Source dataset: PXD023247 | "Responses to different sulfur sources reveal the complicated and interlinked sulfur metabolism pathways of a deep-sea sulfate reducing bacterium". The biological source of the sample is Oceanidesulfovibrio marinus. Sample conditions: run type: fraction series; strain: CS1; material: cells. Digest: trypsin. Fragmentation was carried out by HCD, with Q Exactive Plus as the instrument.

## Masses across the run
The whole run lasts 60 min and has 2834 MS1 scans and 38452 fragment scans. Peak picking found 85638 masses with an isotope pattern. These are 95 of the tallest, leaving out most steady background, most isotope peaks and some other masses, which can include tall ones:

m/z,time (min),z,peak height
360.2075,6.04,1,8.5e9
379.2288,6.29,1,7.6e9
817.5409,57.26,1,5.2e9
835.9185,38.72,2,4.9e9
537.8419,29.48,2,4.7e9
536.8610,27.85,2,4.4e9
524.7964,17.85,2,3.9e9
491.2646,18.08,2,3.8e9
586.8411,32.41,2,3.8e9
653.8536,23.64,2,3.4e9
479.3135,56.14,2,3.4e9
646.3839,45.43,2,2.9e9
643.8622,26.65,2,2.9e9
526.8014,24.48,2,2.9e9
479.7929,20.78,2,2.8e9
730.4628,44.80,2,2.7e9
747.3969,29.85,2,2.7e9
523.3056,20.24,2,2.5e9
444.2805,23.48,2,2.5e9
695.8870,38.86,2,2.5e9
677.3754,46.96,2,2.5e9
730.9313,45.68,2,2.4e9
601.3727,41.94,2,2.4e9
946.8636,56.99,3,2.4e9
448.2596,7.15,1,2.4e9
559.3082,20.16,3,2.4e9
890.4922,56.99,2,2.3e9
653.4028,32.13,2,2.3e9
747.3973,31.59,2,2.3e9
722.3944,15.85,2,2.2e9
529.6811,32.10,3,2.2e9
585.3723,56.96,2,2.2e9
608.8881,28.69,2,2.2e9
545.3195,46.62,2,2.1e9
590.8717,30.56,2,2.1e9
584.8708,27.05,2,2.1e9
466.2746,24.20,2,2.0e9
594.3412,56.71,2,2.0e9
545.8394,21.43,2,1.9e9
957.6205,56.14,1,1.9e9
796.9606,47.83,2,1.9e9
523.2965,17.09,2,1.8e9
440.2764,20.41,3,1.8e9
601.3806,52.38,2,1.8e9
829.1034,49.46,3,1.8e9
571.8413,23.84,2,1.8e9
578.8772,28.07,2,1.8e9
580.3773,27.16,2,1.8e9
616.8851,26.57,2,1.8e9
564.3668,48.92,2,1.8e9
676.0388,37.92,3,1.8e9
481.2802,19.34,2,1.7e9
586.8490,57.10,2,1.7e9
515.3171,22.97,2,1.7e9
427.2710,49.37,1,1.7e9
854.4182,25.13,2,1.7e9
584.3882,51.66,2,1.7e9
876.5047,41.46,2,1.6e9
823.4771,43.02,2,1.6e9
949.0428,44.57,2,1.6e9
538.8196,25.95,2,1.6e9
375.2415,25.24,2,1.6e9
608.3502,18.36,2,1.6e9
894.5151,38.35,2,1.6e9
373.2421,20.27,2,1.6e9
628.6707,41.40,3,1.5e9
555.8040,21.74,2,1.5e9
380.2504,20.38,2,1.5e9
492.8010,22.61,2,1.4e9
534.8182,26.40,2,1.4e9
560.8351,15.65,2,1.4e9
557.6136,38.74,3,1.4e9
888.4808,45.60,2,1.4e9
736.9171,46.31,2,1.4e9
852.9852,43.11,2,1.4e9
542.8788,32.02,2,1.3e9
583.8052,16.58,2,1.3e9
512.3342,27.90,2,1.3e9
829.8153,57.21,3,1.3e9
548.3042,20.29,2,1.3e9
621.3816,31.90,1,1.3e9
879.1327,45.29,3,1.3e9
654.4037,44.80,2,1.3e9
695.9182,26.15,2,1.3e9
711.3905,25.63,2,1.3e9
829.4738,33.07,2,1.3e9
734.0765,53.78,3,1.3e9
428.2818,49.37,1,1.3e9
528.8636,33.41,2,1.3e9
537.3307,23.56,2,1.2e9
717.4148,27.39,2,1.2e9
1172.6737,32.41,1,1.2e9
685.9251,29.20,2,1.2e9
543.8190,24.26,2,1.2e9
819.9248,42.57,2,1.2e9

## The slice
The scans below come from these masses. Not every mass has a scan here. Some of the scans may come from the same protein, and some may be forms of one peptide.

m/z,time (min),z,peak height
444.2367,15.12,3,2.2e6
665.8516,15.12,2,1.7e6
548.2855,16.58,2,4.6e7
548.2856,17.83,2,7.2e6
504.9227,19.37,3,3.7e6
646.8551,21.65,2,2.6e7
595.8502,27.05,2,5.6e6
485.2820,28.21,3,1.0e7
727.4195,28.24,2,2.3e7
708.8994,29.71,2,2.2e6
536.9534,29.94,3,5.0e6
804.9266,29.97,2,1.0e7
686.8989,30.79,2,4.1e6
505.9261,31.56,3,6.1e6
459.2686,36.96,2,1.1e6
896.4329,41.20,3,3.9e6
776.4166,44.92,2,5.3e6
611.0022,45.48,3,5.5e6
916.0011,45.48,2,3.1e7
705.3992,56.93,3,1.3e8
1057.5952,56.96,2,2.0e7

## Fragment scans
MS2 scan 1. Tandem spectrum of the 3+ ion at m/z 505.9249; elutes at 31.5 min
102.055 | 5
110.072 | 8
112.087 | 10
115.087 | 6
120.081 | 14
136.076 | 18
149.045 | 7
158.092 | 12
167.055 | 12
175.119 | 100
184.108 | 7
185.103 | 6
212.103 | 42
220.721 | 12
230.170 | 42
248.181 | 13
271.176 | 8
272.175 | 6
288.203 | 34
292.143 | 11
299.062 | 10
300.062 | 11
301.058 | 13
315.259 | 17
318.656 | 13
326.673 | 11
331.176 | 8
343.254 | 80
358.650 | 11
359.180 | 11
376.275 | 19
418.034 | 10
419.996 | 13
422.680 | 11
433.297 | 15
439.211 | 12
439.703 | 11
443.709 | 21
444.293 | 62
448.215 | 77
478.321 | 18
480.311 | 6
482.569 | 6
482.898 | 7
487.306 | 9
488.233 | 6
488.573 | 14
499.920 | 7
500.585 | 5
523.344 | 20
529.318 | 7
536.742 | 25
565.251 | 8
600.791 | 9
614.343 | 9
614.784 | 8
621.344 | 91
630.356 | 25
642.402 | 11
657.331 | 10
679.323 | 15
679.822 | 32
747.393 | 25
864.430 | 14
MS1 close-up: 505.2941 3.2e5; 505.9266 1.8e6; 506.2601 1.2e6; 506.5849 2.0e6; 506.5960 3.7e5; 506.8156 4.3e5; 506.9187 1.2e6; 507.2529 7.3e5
Fragment ions: none
Leading candidate: not identified

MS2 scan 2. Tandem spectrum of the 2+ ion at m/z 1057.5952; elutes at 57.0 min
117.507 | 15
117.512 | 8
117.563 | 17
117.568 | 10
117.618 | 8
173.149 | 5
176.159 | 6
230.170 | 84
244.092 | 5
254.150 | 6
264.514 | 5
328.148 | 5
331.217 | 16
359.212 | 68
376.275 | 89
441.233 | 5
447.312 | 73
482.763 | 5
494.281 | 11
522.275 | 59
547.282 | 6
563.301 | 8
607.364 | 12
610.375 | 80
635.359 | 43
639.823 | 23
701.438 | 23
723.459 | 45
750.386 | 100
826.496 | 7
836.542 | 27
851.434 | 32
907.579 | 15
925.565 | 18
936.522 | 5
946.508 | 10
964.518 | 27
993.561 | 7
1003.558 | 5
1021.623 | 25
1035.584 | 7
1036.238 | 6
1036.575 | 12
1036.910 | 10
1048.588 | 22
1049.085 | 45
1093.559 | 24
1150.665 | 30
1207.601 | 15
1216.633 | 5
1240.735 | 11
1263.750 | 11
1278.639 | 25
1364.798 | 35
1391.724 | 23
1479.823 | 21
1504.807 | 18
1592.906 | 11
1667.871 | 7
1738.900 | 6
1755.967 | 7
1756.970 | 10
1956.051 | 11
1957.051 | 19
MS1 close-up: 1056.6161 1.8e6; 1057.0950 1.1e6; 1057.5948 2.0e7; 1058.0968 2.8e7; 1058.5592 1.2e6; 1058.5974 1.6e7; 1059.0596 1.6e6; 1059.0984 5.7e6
Fragment ions:
b4 750.386
y1 376.275
whole tag 230.170
y3 610.375
y2 447.312
b1 359.212
b2 522.275
y4 723.459
precursor-NH3++ 1049.085
b3 635.359
y10 1364.798
b5 851.434
y8 1150.665
y5 836.542
b6 964.518
y7 1021.623
b9 1278.639
b7 1093.559
b10 1391.724
precursor-H2O++ 1048.588
y11 1479.823
b11 1504.807
a1 331.217
y6 907.579
b8 1207.601
a3 607.364
y9 1263.750
y12 1592.906
a2 494.281
b6-H2O 946.508
y13 iso1 1756.970
b12 1667.871
y13 1755.967
b13 1738.900
internal-EN 244.092
a6 936.522
Leading candidate: (tmt)-EYIDTIENALLYAK(tmt)
Certainty: 0.99
Protein: Class I SAM-dependent methyltransferase (E8L03_13100, A0ABX6NHS8)

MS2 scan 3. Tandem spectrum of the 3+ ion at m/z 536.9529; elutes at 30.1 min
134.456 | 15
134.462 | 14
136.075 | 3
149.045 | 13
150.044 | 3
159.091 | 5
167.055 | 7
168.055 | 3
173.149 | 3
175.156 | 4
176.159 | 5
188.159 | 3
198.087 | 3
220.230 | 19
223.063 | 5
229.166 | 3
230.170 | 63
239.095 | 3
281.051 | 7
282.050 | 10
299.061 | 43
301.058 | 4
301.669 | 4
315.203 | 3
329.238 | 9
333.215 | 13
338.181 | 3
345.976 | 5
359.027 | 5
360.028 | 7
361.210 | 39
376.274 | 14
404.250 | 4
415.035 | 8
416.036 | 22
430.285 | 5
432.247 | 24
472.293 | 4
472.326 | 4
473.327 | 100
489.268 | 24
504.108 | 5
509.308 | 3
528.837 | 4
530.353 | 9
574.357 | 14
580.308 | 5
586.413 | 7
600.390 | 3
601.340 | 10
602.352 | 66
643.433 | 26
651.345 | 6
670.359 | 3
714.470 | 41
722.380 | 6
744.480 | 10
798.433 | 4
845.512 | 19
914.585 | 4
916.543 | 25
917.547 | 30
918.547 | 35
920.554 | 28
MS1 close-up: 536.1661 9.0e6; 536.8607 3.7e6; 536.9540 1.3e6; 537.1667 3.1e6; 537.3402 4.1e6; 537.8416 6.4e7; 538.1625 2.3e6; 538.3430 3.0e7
Fragment ions:
whole tag 230.170
b3 601.340
y5 651.345
y6 722.380
y4 580.308
b2 472.293
imm. Y 136.075
b4-H2O 670.359
y2 338.181
Leading candidate: (tmt)-ELESQAAALEYR
Certainty: 0.90
Protein: M1 family metallopeptidase (E8L03_09470, A0ABX6NEV9)

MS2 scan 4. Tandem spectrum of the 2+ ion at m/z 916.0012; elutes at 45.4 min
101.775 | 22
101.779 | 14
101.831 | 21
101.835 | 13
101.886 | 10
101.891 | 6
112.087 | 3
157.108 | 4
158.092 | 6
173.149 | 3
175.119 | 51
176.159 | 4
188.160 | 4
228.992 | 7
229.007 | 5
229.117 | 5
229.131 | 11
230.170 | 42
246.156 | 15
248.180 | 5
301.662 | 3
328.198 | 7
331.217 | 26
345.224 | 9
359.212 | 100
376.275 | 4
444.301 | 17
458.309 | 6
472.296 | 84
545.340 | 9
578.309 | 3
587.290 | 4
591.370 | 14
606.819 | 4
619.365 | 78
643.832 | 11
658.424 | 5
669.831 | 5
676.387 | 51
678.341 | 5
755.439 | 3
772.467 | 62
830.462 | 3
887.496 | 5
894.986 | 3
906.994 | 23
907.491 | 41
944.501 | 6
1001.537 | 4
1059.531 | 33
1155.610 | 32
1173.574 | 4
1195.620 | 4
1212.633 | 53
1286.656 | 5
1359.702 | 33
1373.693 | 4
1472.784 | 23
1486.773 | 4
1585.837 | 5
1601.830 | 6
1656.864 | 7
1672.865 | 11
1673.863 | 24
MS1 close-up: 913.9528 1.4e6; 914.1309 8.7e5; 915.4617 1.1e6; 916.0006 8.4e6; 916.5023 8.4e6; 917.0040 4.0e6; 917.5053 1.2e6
Fragment ions:
b1 359.212
b2 472.296
b3 619.365
y7 772.467
y12 1212.633
b4 676.387
y1 175.119
whole tag 230.170
precursor-NH3++ 907.491
y13 1359.702
b8 1059.531
y11 1155.610
a1 331.217
precursor-H2O++ 906.994
y14 1472.784
a2 444.301
y2 246.156
a3 591.370
y2-NH3 229.131
y5 545.340
y3 345.224
y3-NH3 328.198
b14 1656.864
b7 944.501
y4 458.309
y1-NH3 158.092
y6 658.424
y8 887.496
b10 1286.656
b13 1585.837
y12++ 606.819
b11 1373.693
b9 1173.574
b12 1486.773
y1-H2O 157.108
y9 1001.537
b6 830.462
imm. R-NH3 112.087
y11++ 578.309
Leading candidate: (tmt)-ELFGPGNDNLSLVAR
Certainty: 0.99
Protein: PhoH-like protein (DQK91_15110, A0A6P1ZEE7)

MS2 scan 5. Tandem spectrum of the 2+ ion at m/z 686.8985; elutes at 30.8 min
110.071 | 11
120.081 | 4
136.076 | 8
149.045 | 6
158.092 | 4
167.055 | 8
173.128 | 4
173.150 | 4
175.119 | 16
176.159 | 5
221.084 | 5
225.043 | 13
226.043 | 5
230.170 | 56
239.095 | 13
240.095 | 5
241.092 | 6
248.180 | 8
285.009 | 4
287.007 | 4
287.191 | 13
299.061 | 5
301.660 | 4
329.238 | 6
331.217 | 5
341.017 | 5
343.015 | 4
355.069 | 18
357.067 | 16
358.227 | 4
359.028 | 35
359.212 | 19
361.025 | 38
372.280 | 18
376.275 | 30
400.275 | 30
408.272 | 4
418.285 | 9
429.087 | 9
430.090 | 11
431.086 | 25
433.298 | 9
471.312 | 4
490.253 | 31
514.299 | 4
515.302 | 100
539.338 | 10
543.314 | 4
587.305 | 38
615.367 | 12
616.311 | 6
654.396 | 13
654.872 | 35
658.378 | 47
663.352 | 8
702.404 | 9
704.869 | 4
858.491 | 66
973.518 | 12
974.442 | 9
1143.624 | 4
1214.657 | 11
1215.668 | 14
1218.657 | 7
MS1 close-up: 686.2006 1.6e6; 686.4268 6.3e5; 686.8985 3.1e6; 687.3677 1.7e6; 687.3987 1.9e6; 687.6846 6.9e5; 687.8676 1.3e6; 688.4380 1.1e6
Fragment ions:
b3 515.302
y5 858.491
whole tag 230.170
b2 400.275
y1 376.275
a2 372.280
b1 287.191
y6 973.518
y2 539.338
y3 702.404
imm. Y 136.076
Leading candidate: (tmt)-GIDGVYYK(tmt)
Certainty: 0.98
Protein: Class I SAM-dependent methyltransferase (E8L03_13100, A0ABX6NHS8)

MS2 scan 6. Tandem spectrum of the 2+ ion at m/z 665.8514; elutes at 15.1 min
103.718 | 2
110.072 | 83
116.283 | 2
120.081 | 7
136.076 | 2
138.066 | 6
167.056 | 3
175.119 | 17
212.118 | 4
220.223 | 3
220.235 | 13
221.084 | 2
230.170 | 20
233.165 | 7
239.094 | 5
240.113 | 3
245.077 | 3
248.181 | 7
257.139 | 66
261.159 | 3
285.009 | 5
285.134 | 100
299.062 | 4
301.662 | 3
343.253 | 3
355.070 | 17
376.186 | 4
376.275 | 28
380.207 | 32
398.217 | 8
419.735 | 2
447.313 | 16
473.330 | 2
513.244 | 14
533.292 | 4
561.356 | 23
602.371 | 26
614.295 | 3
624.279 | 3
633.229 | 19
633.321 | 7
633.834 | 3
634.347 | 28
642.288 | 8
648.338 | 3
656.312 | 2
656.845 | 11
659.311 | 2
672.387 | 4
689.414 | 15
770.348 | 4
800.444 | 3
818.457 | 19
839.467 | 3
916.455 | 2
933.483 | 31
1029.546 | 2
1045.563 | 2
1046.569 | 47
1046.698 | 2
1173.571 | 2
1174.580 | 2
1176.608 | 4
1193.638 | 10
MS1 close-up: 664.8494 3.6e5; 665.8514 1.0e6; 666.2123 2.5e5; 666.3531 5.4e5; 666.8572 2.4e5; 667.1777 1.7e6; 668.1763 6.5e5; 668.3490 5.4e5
Fragment ions:
b2 285.134
imm. H 110.072
a2 257.139
y7 1046.569
b3-H2O 380.207
y6 933.483
y1 376.275
y3 561.356
whole tag 230.170
y5 818.457
y2 447.313
y4 689.414
b4 513.244
precursor-H2O++ 656.845
y8 1193.638
b3 398.217
b5 642.288
internal-FL-CO 233.165
imm. F 120.081
y4-NH3 672.387
b6 770.348
internal-FLD 376.186
y8-NH3 1176.608
y5-H2O 800.444
internal-FL 261.159
a5 614.295
b5-H2O 624.279
internal-DE 245.077
y7-NH3 1029.546
y6-NH3 916.455
Leading candidate: HFLDEQNAK(tmt)
Certainty: 0.99
Protein: Class I SAM-dependent methyltransferase (E8L03_13100, A0ABX6NHS8)

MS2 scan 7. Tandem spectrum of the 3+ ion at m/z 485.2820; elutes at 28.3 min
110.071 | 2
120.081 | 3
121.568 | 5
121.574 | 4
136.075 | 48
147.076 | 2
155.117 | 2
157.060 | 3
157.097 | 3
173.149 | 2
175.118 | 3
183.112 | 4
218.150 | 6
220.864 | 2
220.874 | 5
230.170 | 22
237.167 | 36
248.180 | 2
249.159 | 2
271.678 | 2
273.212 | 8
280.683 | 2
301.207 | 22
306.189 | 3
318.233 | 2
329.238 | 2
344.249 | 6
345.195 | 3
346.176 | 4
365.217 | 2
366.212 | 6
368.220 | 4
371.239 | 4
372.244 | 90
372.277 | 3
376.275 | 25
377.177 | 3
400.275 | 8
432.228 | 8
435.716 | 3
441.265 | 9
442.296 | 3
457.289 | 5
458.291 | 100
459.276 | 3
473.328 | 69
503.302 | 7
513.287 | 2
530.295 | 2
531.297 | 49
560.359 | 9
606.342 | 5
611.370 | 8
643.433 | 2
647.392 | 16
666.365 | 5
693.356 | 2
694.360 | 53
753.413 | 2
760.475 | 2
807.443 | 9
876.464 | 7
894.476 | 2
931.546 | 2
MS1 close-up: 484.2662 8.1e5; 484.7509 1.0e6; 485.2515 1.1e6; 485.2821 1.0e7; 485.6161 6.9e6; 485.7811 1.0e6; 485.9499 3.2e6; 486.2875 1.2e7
Fragment ions:
y2 473.328
b4 694.360
b3 531.297
imm. Y 136.075
y2++ 237.167
y1 376.275
whole tag 230.170
y4 647.392
y3 560.359
b5 807.443
b2 432.228
b6-H2O 876.464
a3 503.302
a4 666.365
b1 345.195
b3-H2O 513.287
y3++ 280.683
y3-H2O++ 271.678
b6 894.476
y5 760.475
Leading candidate: (tmt)-DSVYLSSPK(tmt)
Certainty: 0.99
Protein: PhoH-like protein (DQK91_15110, A0A6P1ZEE7)

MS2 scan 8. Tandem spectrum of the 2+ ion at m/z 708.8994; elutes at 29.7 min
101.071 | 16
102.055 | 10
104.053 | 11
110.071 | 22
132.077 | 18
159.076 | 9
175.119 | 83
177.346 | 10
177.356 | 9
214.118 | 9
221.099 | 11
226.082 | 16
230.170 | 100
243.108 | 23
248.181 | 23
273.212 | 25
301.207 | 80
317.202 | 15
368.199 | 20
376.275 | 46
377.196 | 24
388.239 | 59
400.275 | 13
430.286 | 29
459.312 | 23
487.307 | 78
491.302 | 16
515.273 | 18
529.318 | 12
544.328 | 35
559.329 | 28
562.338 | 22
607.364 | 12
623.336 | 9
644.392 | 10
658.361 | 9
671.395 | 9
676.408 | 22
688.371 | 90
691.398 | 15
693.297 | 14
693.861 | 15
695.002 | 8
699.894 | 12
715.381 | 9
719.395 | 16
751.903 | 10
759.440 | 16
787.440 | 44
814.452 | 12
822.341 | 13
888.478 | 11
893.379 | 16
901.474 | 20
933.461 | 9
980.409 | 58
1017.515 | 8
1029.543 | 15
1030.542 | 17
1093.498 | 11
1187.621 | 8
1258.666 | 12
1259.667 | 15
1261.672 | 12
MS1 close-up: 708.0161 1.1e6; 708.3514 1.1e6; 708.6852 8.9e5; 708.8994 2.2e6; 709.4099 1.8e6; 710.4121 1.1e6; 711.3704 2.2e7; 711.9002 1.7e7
Fragment ions:
whole tag 230.170
y1 175.119
b1 301.207
a1 273.212
y7 759.440
b2 400.275
b6 814.452
precursor-H2O++ 699.894
b3 529.318
y8 888.478
imm. E 102.055
b5 715.381
b4 658.361
y9 1017.515
Leading candidate: (tmt)-AVEEGVLSVER
Certainty: 0.99
Protein: tRNA (guanine-N(1)-)-methyltransferase (trmD, A0ABX6NHV9)

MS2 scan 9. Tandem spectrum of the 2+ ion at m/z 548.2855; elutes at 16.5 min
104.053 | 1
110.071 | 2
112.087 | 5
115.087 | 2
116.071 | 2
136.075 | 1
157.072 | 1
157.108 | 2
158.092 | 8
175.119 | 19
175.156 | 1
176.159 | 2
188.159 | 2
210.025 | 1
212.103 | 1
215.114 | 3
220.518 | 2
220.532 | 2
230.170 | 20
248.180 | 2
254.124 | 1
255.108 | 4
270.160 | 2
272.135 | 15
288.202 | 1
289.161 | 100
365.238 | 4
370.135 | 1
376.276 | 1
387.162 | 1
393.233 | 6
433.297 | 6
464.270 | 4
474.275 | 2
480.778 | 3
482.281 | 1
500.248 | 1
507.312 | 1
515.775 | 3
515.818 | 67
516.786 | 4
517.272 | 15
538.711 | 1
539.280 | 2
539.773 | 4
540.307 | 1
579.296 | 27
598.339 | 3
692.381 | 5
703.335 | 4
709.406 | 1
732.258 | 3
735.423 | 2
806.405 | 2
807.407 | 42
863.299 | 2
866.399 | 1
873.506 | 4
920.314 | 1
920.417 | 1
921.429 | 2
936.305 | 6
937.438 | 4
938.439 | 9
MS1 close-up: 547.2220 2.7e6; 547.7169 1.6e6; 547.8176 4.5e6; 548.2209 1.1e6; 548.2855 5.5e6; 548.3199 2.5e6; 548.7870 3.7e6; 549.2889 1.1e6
Fragment ions:
b3 579.296
whole tag 230.170
y1 175.119
y5 517.272
y1-NH3 158.092
imm. R-NH3 112.087
b2 464.270
precursor-NH3++ 539.773
y2-NH3 215.114
y1-H2O 157.108
precursor-H2O++ 539.280
y5-NH3 500.248
Leading candidate: (tmt)-SFDGVEGR
Certainty: 0.80
Protein: ABC transporter ATP-binding protein (E8L03_10805, A0ABX6NGP8), if the peptide is right

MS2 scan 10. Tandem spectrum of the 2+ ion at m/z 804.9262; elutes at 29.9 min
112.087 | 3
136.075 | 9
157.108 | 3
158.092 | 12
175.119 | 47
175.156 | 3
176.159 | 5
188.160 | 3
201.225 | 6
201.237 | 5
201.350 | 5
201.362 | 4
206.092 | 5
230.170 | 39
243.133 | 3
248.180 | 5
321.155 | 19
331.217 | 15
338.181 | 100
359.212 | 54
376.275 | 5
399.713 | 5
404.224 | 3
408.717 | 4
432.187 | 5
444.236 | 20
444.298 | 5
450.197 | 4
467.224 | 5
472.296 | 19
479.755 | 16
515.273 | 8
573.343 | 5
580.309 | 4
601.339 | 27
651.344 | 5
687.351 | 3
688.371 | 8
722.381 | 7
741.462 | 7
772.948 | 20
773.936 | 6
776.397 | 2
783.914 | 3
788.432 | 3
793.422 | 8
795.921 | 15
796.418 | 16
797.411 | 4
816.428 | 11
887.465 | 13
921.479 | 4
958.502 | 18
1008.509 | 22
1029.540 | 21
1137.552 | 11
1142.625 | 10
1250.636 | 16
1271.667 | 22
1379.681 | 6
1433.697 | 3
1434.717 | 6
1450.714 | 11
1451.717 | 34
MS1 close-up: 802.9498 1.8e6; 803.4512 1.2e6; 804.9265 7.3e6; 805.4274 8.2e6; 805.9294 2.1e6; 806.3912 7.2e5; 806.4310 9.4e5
The same neutral mass as scan 3, in a different charge state and at about the same time. Shared peaks include that scan's b2, b3, y2, y4, y5 and y6.
Fragment ions:
y2 338.181
b1 359.212
y1 175.119
whole tag 230.170
b3 601.339
b10 1271.667
y9 1008.509
b8 1029.540
b2 472.296
y2-NH3 321.155
b7 958.502
precursor-NH3++ 796.418
y11 1250.636
precursor-H2O++ 795.921
a1 331.217
b6 887.465
y1-NH3 158.092
y10 1137.552
b5 816.428
b9 1142.625
imm. Y 136.075
y7 793.422
b4 688.371
y6 722.381
b11 1434.717
a2 444.298
a3 573.343
y5 651.344
y3 467.224
y3-NH3 450.197
y4 580.309
y8 921.479
a5 788.432
imm. R-NH3 112.087
internal-LE 243.133
y1-H2O 157.108
y7-NH3 776.397
Leading candidate: (tmt)-ELESQAAALEYR
Certainty: 0.99
Protein: M1 family metallopeptidase (E8L03_09470, A0ABX6NEV9)

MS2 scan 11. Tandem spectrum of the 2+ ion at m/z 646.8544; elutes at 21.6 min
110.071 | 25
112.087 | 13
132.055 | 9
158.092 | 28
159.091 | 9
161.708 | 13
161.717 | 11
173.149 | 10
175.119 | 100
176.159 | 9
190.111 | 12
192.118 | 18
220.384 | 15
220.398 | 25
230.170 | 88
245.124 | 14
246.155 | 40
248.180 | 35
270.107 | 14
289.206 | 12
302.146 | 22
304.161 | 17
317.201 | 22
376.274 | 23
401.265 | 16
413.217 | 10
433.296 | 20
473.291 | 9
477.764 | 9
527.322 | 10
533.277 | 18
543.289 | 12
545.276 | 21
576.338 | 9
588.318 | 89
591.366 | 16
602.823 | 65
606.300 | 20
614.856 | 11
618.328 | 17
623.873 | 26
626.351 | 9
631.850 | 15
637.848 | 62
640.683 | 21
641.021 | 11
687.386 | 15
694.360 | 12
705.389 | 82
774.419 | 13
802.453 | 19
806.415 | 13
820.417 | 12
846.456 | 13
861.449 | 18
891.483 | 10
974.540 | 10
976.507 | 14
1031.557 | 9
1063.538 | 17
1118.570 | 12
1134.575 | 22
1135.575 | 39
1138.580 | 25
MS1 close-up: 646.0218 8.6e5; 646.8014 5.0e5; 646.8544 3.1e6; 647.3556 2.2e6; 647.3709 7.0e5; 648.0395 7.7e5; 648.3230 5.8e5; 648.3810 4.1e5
Fragment ions:
y1 175.119
b4 588.318
whole tag 230.170
y7 705.389
precursor-H2O++ 637.848
y1-NH3 158.092
b1 317.201
y3-NH3 302.146
b7 861.449
b5 687.386
y2-NH3 245.124
y10 976.507
b6 774.419
imm. R-NH3 112.087
y8 820.417
a1 289.206
b8 974.540
b3 473.291
b9 1031.557
Leading candidate: (tmt)-SGVDVSSLGSR
Certainty: 0.99
Protein: PhoH-like protein (DQK91_15110, A0A6P1ZEE7)

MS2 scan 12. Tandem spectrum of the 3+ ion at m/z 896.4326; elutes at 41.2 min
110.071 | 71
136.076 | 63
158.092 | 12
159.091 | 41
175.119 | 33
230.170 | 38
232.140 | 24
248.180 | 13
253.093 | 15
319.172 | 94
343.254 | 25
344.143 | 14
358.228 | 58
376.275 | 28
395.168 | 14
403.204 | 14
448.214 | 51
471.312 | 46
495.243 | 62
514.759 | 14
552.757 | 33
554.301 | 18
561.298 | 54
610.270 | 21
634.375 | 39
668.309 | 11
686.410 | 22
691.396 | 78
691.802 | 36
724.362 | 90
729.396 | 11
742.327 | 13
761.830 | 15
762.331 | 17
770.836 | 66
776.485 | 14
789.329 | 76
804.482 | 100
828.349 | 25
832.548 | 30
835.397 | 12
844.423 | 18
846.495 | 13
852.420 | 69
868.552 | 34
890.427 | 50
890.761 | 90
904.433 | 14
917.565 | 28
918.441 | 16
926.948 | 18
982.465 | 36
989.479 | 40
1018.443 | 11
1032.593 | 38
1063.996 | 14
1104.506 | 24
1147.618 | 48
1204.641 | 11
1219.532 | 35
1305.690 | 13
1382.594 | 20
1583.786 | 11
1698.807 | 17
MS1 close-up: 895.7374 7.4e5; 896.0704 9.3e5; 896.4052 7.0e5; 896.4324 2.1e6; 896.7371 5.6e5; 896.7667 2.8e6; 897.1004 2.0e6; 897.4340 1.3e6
Fragment ions:
b5 804.482
y3 319.172
y6 724.362
precursor-NH3+++ 890.761
b4 691.396
imm. H 110.071
y7 852.420
y13++ 770.836
imm. Y 136.076
y8++ 495.243
b1 358.228
y5 561.298
y4 448.214
precursor-H2O+++ 890.427
b8 1147.618
b2 471.312
y8 989.479
b3 634.375
b7 1032.593
whole tag 230.170
y11++ 691.802
b15++ 982.465
y10 1219.532
y9++ 552.757
y1 175.119
b6 917.565
y14++ 828.349
y9 1104.506
y2 232.140
y10++ 610.270
y11 1382.594
b13 1698.807
y13-H2O++ iso1 762.331
b14++ 918.441
y13-H2O++ 761.830
internal-DH 253.093
a5 776.485
b16++ 1063.996
internal-LDD 344.143
b10 1305.690
y12++ 742.327
y1-NH3 158.092
y7-NH3 835.397
b12 1583.786
b9 1204.641
y18-H2O++ 1018.443
Leading candidate: (tmt)-QLYGILDDGTYDDHQYLESGR
Certainty: 0.99
Protein: Class I SAM-dependent methyltransferase (E8L03_13100, A0ABX6NHS8)

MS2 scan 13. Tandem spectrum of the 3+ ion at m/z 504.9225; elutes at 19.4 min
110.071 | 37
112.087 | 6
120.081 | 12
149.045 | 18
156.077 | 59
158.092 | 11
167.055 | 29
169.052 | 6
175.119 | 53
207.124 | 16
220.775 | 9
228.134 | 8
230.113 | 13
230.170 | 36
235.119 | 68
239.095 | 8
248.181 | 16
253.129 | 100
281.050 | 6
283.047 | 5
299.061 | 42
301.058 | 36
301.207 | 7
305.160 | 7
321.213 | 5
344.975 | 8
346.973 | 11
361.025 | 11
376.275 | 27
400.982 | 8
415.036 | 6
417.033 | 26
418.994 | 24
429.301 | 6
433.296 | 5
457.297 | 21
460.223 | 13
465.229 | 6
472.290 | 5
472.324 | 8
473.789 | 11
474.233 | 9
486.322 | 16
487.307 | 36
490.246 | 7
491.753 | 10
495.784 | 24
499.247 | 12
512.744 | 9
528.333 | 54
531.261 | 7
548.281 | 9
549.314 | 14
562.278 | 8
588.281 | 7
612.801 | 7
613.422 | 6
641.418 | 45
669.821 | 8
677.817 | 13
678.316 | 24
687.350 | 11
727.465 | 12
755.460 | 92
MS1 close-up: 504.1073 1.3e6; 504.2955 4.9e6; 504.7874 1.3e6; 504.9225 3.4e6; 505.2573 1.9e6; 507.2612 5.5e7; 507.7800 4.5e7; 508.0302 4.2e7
Fragment ions: none
Leading candidate: unassigned

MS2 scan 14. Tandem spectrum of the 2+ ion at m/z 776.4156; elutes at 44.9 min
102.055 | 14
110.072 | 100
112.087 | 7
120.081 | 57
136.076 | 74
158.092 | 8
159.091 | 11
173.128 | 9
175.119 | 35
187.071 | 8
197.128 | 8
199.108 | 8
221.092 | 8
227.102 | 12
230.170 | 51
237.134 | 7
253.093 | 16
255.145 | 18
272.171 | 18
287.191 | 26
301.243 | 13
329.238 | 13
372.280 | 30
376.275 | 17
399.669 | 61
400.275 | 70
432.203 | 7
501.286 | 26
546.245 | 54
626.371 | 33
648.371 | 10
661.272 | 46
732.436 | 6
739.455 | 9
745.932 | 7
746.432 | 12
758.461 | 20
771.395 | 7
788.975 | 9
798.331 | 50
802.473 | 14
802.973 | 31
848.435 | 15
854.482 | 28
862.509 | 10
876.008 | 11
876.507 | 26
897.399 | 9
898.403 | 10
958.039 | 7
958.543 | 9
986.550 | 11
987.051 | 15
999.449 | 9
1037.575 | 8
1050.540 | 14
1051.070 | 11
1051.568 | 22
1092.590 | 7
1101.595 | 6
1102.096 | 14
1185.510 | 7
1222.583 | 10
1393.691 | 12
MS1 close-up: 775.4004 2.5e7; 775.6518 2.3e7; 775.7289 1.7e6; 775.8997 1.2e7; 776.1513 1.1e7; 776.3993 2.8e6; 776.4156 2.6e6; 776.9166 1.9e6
Fragment ions:
imm. F 120.081
whole tag 230.170
y1 175.119
b3 501.286
b6 848.435
y8 1050.540
imm. E 102.055
b1 329.238
a1 301.243
imm. W 159.091
y10 1222.583
y1-NH3 158.092
imm. R-NH3 112.087
Leading candidate: (tmt)-VGDEAFWQTLR at M+1
Certainty: 0.50
Protein: M1 family metallopeptidase (E8L03_09470, A0ABX6NEV9), if the peptide is right

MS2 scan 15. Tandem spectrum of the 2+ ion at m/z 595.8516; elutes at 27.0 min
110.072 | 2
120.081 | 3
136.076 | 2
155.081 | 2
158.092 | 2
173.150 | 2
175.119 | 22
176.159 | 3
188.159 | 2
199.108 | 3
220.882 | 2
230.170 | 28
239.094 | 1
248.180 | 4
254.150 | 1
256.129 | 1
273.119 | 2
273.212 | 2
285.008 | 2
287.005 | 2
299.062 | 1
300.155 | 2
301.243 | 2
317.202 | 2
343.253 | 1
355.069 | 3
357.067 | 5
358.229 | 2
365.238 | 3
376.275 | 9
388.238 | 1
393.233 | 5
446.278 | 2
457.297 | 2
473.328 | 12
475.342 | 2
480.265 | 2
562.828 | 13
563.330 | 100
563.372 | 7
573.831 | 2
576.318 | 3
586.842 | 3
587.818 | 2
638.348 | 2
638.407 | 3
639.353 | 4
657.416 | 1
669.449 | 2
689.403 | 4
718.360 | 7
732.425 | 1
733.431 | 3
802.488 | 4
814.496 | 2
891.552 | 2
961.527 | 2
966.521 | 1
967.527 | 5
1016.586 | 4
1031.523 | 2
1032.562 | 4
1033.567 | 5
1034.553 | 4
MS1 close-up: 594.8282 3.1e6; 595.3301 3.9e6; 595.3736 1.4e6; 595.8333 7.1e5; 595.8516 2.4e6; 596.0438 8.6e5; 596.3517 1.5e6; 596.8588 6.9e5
Fragment ions:
whole tag 230.170
y1 175.119
y7-H2O++ 393.233
b8 1016.586
b6 802.488
b5 689.403
precursor-H2O++ 586.842
b4 576.318
y2-NH3 273.119
y1-NH3 158.092
b1 317.202
b2 388.238
Leading candidate: (tmt)-SATSILVDR
Certainty: 0.99
Protein: tRNA (guanine-N(1)-)-methyltransferase (trmD, A0ABX6NHV9)

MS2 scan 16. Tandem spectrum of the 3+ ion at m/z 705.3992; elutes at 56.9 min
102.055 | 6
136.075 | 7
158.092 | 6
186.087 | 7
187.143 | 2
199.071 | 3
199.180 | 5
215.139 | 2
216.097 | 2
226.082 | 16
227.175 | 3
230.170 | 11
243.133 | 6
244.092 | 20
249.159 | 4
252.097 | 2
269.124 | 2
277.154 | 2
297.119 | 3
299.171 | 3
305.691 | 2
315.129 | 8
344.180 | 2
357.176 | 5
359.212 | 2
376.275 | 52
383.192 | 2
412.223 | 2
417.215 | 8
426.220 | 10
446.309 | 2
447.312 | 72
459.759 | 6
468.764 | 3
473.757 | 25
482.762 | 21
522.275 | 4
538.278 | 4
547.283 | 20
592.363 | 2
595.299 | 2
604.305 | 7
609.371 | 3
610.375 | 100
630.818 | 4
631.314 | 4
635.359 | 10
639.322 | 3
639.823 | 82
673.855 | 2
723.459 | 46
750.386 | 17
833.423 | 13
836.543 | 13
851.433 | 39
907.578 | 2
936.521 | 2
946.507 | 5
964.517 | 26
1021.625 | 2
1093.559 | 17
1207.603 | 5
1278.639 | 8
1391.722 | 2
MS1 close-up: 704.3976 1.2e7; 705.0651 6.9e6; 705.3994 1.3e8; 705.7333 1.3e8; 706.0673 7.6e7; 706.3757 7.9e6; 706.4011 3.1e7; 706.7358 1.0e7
The same neutral mass as scan 2, at another charge and at about the same time. Shared peaks include that scan's b10, y1, y2, y3, y4, y5, y6 and y7.
Fragment ions:
y3 610.375
y2 447.312
y1 376.275
y4 723.459
b5 851.433
b6 964.517
internal-EN 244.092
b4 750.386
b7 1093.559
internal-EN-H2O 226.082
b5-H2O 833.423
y5 836.543
whole tag 230.170
b3 635.359
b9 1278.639
internal-ENA 315.129
imm. Y 136.075
internal-NA 186.087
internal-IE 243.133
internal-NA-CO 158.092
imm. E 102.055
b6-H2O 946.507
internal-IEN 357.176
internal-LL-CO 199.180
b8 1207.603
b2 522.275
internal-YI-CO 249.159
internal-NAL 299.171
internal-ENA-H2O 297.119
internal-LL 227.175
b1 359.212
b10 1391.722
y3++ 305.691
y6 907.578
internal-TI 215.139
y3-H2O 592.363
a6 936.521
y7 1021.625
internal-YI 277.154
internal-EN-CO 216.097
internal-TI-CO 187.143
internal-TIE 344.180
Leading candidate: (tmt)-EYIDTIENALLYAK(tmt)
Certainty: 0.99
Protein: Class I SAM-dependent methyltransferase (E8L03_13100, A0ABX6NHS8)

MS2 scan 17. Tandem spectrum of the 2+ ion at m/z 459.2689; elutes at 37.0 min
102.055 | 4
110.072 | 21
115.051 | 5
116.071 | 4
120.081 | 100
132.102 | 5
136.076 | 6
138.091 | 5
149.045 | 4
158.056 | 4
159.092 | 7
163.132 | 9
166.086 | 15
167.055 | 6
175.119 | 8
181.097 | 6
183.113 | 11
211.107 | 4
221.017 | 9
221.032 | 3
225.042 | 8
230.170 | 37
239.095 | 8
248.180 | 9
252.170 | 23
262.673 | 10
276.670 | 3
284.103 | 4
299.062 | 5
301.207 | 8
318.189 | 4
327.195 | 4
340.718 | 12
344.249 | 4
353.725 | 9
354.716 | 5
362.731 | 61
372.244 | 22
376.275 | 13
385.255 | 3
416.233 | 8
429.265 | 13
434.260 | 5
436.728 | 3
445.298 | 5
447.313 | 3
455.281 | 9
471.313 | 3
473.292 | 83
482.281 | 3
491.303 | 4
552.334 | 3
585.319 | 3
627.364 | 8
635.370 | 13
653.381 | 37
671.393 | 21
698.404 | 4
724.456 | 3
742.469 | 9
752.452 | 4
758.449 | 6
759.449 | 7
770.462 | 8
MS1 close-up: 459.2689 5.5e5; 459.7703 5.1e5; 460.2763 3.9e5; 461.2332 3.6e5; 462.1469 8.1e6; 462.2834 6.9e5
Fragment ions: none
Leading candidate: not identified

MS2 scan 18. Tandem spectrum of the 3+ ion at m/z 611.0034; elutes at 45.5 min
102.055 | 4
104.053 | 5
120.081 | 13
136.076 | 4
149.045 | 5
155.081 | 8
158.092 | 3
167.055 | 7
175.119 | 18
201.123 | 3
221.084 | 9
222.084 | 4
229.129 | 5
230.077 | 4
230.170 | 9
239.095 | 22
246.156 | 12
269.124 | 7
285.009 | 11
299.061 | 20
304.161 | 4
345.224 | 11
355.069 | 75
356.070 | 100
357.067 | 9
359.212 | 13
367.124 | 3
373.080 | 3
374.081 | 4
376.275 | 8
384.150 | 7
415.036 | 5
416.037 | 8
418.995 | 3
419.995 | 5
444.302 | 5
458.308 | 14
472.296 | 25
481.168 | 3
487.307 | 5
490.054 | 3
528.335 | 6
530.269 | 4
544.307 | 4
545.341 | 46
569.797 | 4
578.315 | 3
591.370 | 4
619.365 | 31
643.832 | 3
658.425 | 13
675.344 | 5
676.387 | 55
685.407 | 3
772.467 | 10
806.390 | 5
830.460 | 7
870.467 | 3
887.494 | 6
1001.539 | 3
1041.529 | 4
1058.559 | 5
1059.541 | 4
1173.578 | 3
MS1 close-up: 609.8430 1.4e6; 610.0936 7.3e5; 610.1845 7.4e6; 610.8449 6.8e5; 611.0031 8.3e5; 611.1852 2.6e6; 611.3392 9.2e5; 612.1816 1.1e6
Same neutral mass as scan 4, in a different charge state and at about the same time. Shared peaks include that scan's y3, y4, y5, y6, y7, y8, y9 and y11++.
Fragment ions:
b4 676.387
y5 545.341
b3 619.365
b2 472.296
y1 175.119
y4 458.308
b1 359.212
imm. F 120.081
y6 658.425
y2 246.156
y3 345.224
y7 772.467
whole tag 230.170
internal-GP 155.081
internal-PGND 384.150
internal-PGN 269.124
b6 830.460
y8 887.494
a2 444.302
y2-NH3 229.129
y10 1058.559
y11-NH3++ 569.797
b8-H2O 1041.529
a3 591.370
imm. E 102.055
internal-ND 230.077
b9 1173.578
internal-LS 201.123
y1-NH3 158.092
y9 1001.539
y8-NH3 870.467
y11++ 578.315
Leading candidate: (tmt)-ELFGPGNDNLSLVAR
Certainty: 0.99
Protein: PhoH-like protein (DQK91_15110, A0A6P1ZEE7)

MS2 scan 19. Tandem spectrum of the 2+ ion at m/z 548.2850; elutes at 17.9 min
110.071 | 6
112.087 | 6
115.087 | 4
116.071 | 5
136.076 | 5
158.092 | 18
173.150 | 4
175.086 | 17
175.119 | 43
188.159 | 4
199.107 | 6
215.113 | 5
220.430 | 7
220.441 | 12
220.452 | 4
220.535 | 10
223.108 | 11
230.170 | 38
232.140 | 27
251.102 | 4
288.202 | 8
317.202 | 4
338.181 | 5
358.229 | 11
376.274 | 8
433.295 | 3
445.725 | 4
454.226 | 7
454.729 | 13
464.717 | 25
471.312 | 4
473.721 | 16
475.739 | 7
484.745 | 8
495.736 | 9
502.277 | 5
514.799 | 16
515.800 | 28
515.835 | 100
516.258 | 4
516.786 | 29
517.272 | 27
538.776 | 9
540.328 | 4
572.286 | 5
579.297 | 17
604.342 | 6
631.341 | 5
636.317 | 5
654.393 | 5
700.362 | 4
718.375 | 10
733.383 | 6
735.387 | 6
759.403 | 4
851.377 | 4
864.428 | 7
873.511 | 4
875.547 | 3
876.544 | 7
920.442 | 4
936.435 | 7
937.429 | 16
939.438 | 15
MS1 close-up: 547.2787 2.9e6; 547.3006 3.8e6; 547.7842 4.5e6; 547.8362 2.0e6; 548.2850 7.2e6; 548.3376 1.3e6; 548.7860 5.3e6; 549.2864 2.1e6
Fragment ions:
y1 175.119
whole tag 230.170
y5 517.272
y2 232.140
y1-NH3 158.092
b3 579.297
b6 864.428
b5 735.387
imm. R-NH3 112.087
b4 636.317
y2-NH3 215.113
b1 317.202
Leading candidate: (tmt)-SFDGVEGR
Certainty: 0.99
Protein: ABC transporter ATP-binding protein (E8L03_10805, A0ABX6NGP8)

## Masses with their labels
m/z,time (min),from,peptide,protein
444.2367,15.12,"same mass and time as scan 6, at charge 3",HFLDEQNAK(tmt),Class I SAM-dependent methyltransferase (A0ABX6NHS8)
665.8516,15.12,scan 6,HFLDEQNAK(tmt),Class I SAM-dependent methyltransferase (A0ABX6NHS8)
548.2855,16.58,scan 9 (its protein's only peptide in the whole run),(tmt)-SFDGVEGR (uncertain),"ABC transporter ATP-binding protein (A0ABX6NGP8), if the peptide is right (rests on one peptide)"
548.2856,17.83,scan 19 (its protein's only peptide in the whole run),(tmt)-SFDGVEGR,ABC transporter ATP-binding protein (A0ABX6NGP8) (rests on one peptide)
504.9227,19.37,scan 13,unlabelled,-
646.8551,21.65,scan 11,(tmt)-SGVDVSSLGSR,PhoH-like protein (A0A6P1ZEE7)
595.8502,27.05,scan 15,(tmt)-SATSILVDR,trmD
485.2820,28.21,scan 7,(tmt)-DSVYLSSPK(tmt),PhoH-like protein (A0A6P1ZEE7)
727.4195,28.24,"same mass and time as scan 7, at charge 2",(tmt)-DSVYLSSPK(tmt),PhoH-like protein (A0A6P1ZEE7)
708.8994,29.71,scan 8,(tmt)-AVEEGVLSVER,trmD
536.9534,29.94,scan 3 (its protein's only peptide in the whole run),(tmt)-ELESQAAALEYR,M1 family metallopeptidase (A0ABX6NEV9) (rests on one peptide)
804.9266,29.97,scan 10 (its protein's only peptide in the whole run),(tmt)-ELESQAAALEYR,M1 family metallopeptidase (A0ABX6NEV9) (rests on one peptide)
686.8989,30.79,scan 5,(tmt)-GIDGVYYK(tmt),Class I SAM-dependent methyltransferase (A0ABX6NHS8)
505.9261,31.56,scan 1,unlabelled,-
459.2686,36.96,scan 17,unlabelled,-
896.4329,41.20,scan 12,(tmt)-QLYGILDDGTYDDHQYLESGR,Class I SAM-dependent methyltransferase (A0ABX6NHS8)
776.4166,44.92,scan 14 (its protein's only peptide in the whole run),(tmt)-VGDEAFWQTLR at M+1 (uncertain),"M1 family metallopeptidase (A0ABX6NEV9), if the peptide is right (rests on one peptide)"
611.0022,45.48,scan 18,(tmt)-ELFGPGNDNLSLVAR,PhoH-like protein (A0A6P1ZEE7)
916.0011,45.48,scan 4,(tmt)-ELFGPGNDNLSLVAR,PhoH-like protein (A0A6P1ZEE7)
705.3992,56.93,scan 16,(tmt)-EYIDTIENALLYAK(tmt),Class I SAM-dependent methyltransferase (A0ABX6NHS8)
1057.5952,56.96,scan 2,(tmt)-EYIDTIENALLYAK(tmt),Class I SAM-dependent methyltransferase (A0ABX6NHS8)

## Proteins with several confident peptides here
- Scans 2, 5, 6, 12 and 16: 4 peptides of Class I SAM-dependent methyltransferase (E8L03_13100, A0ABX6NHS8). These scans cover residues 21-42, 72-92 and 234-242 of its 302 residues.
- Scans 4, 7, 11 and 18: 3 peptides of PhoH-like protein (DQK91_15110, A0A6P1ZEE7). These scans cover residues 21-35, 37-47 and 104-112 of its 329 residues.
- Scans 8 and 15: 2 peptides of tRNA (guanine-N(1)-)-methyltransferase (trmD, A0ABX6NHV9). These scans cover residues 25-35 and 438-446 of its 452 residues.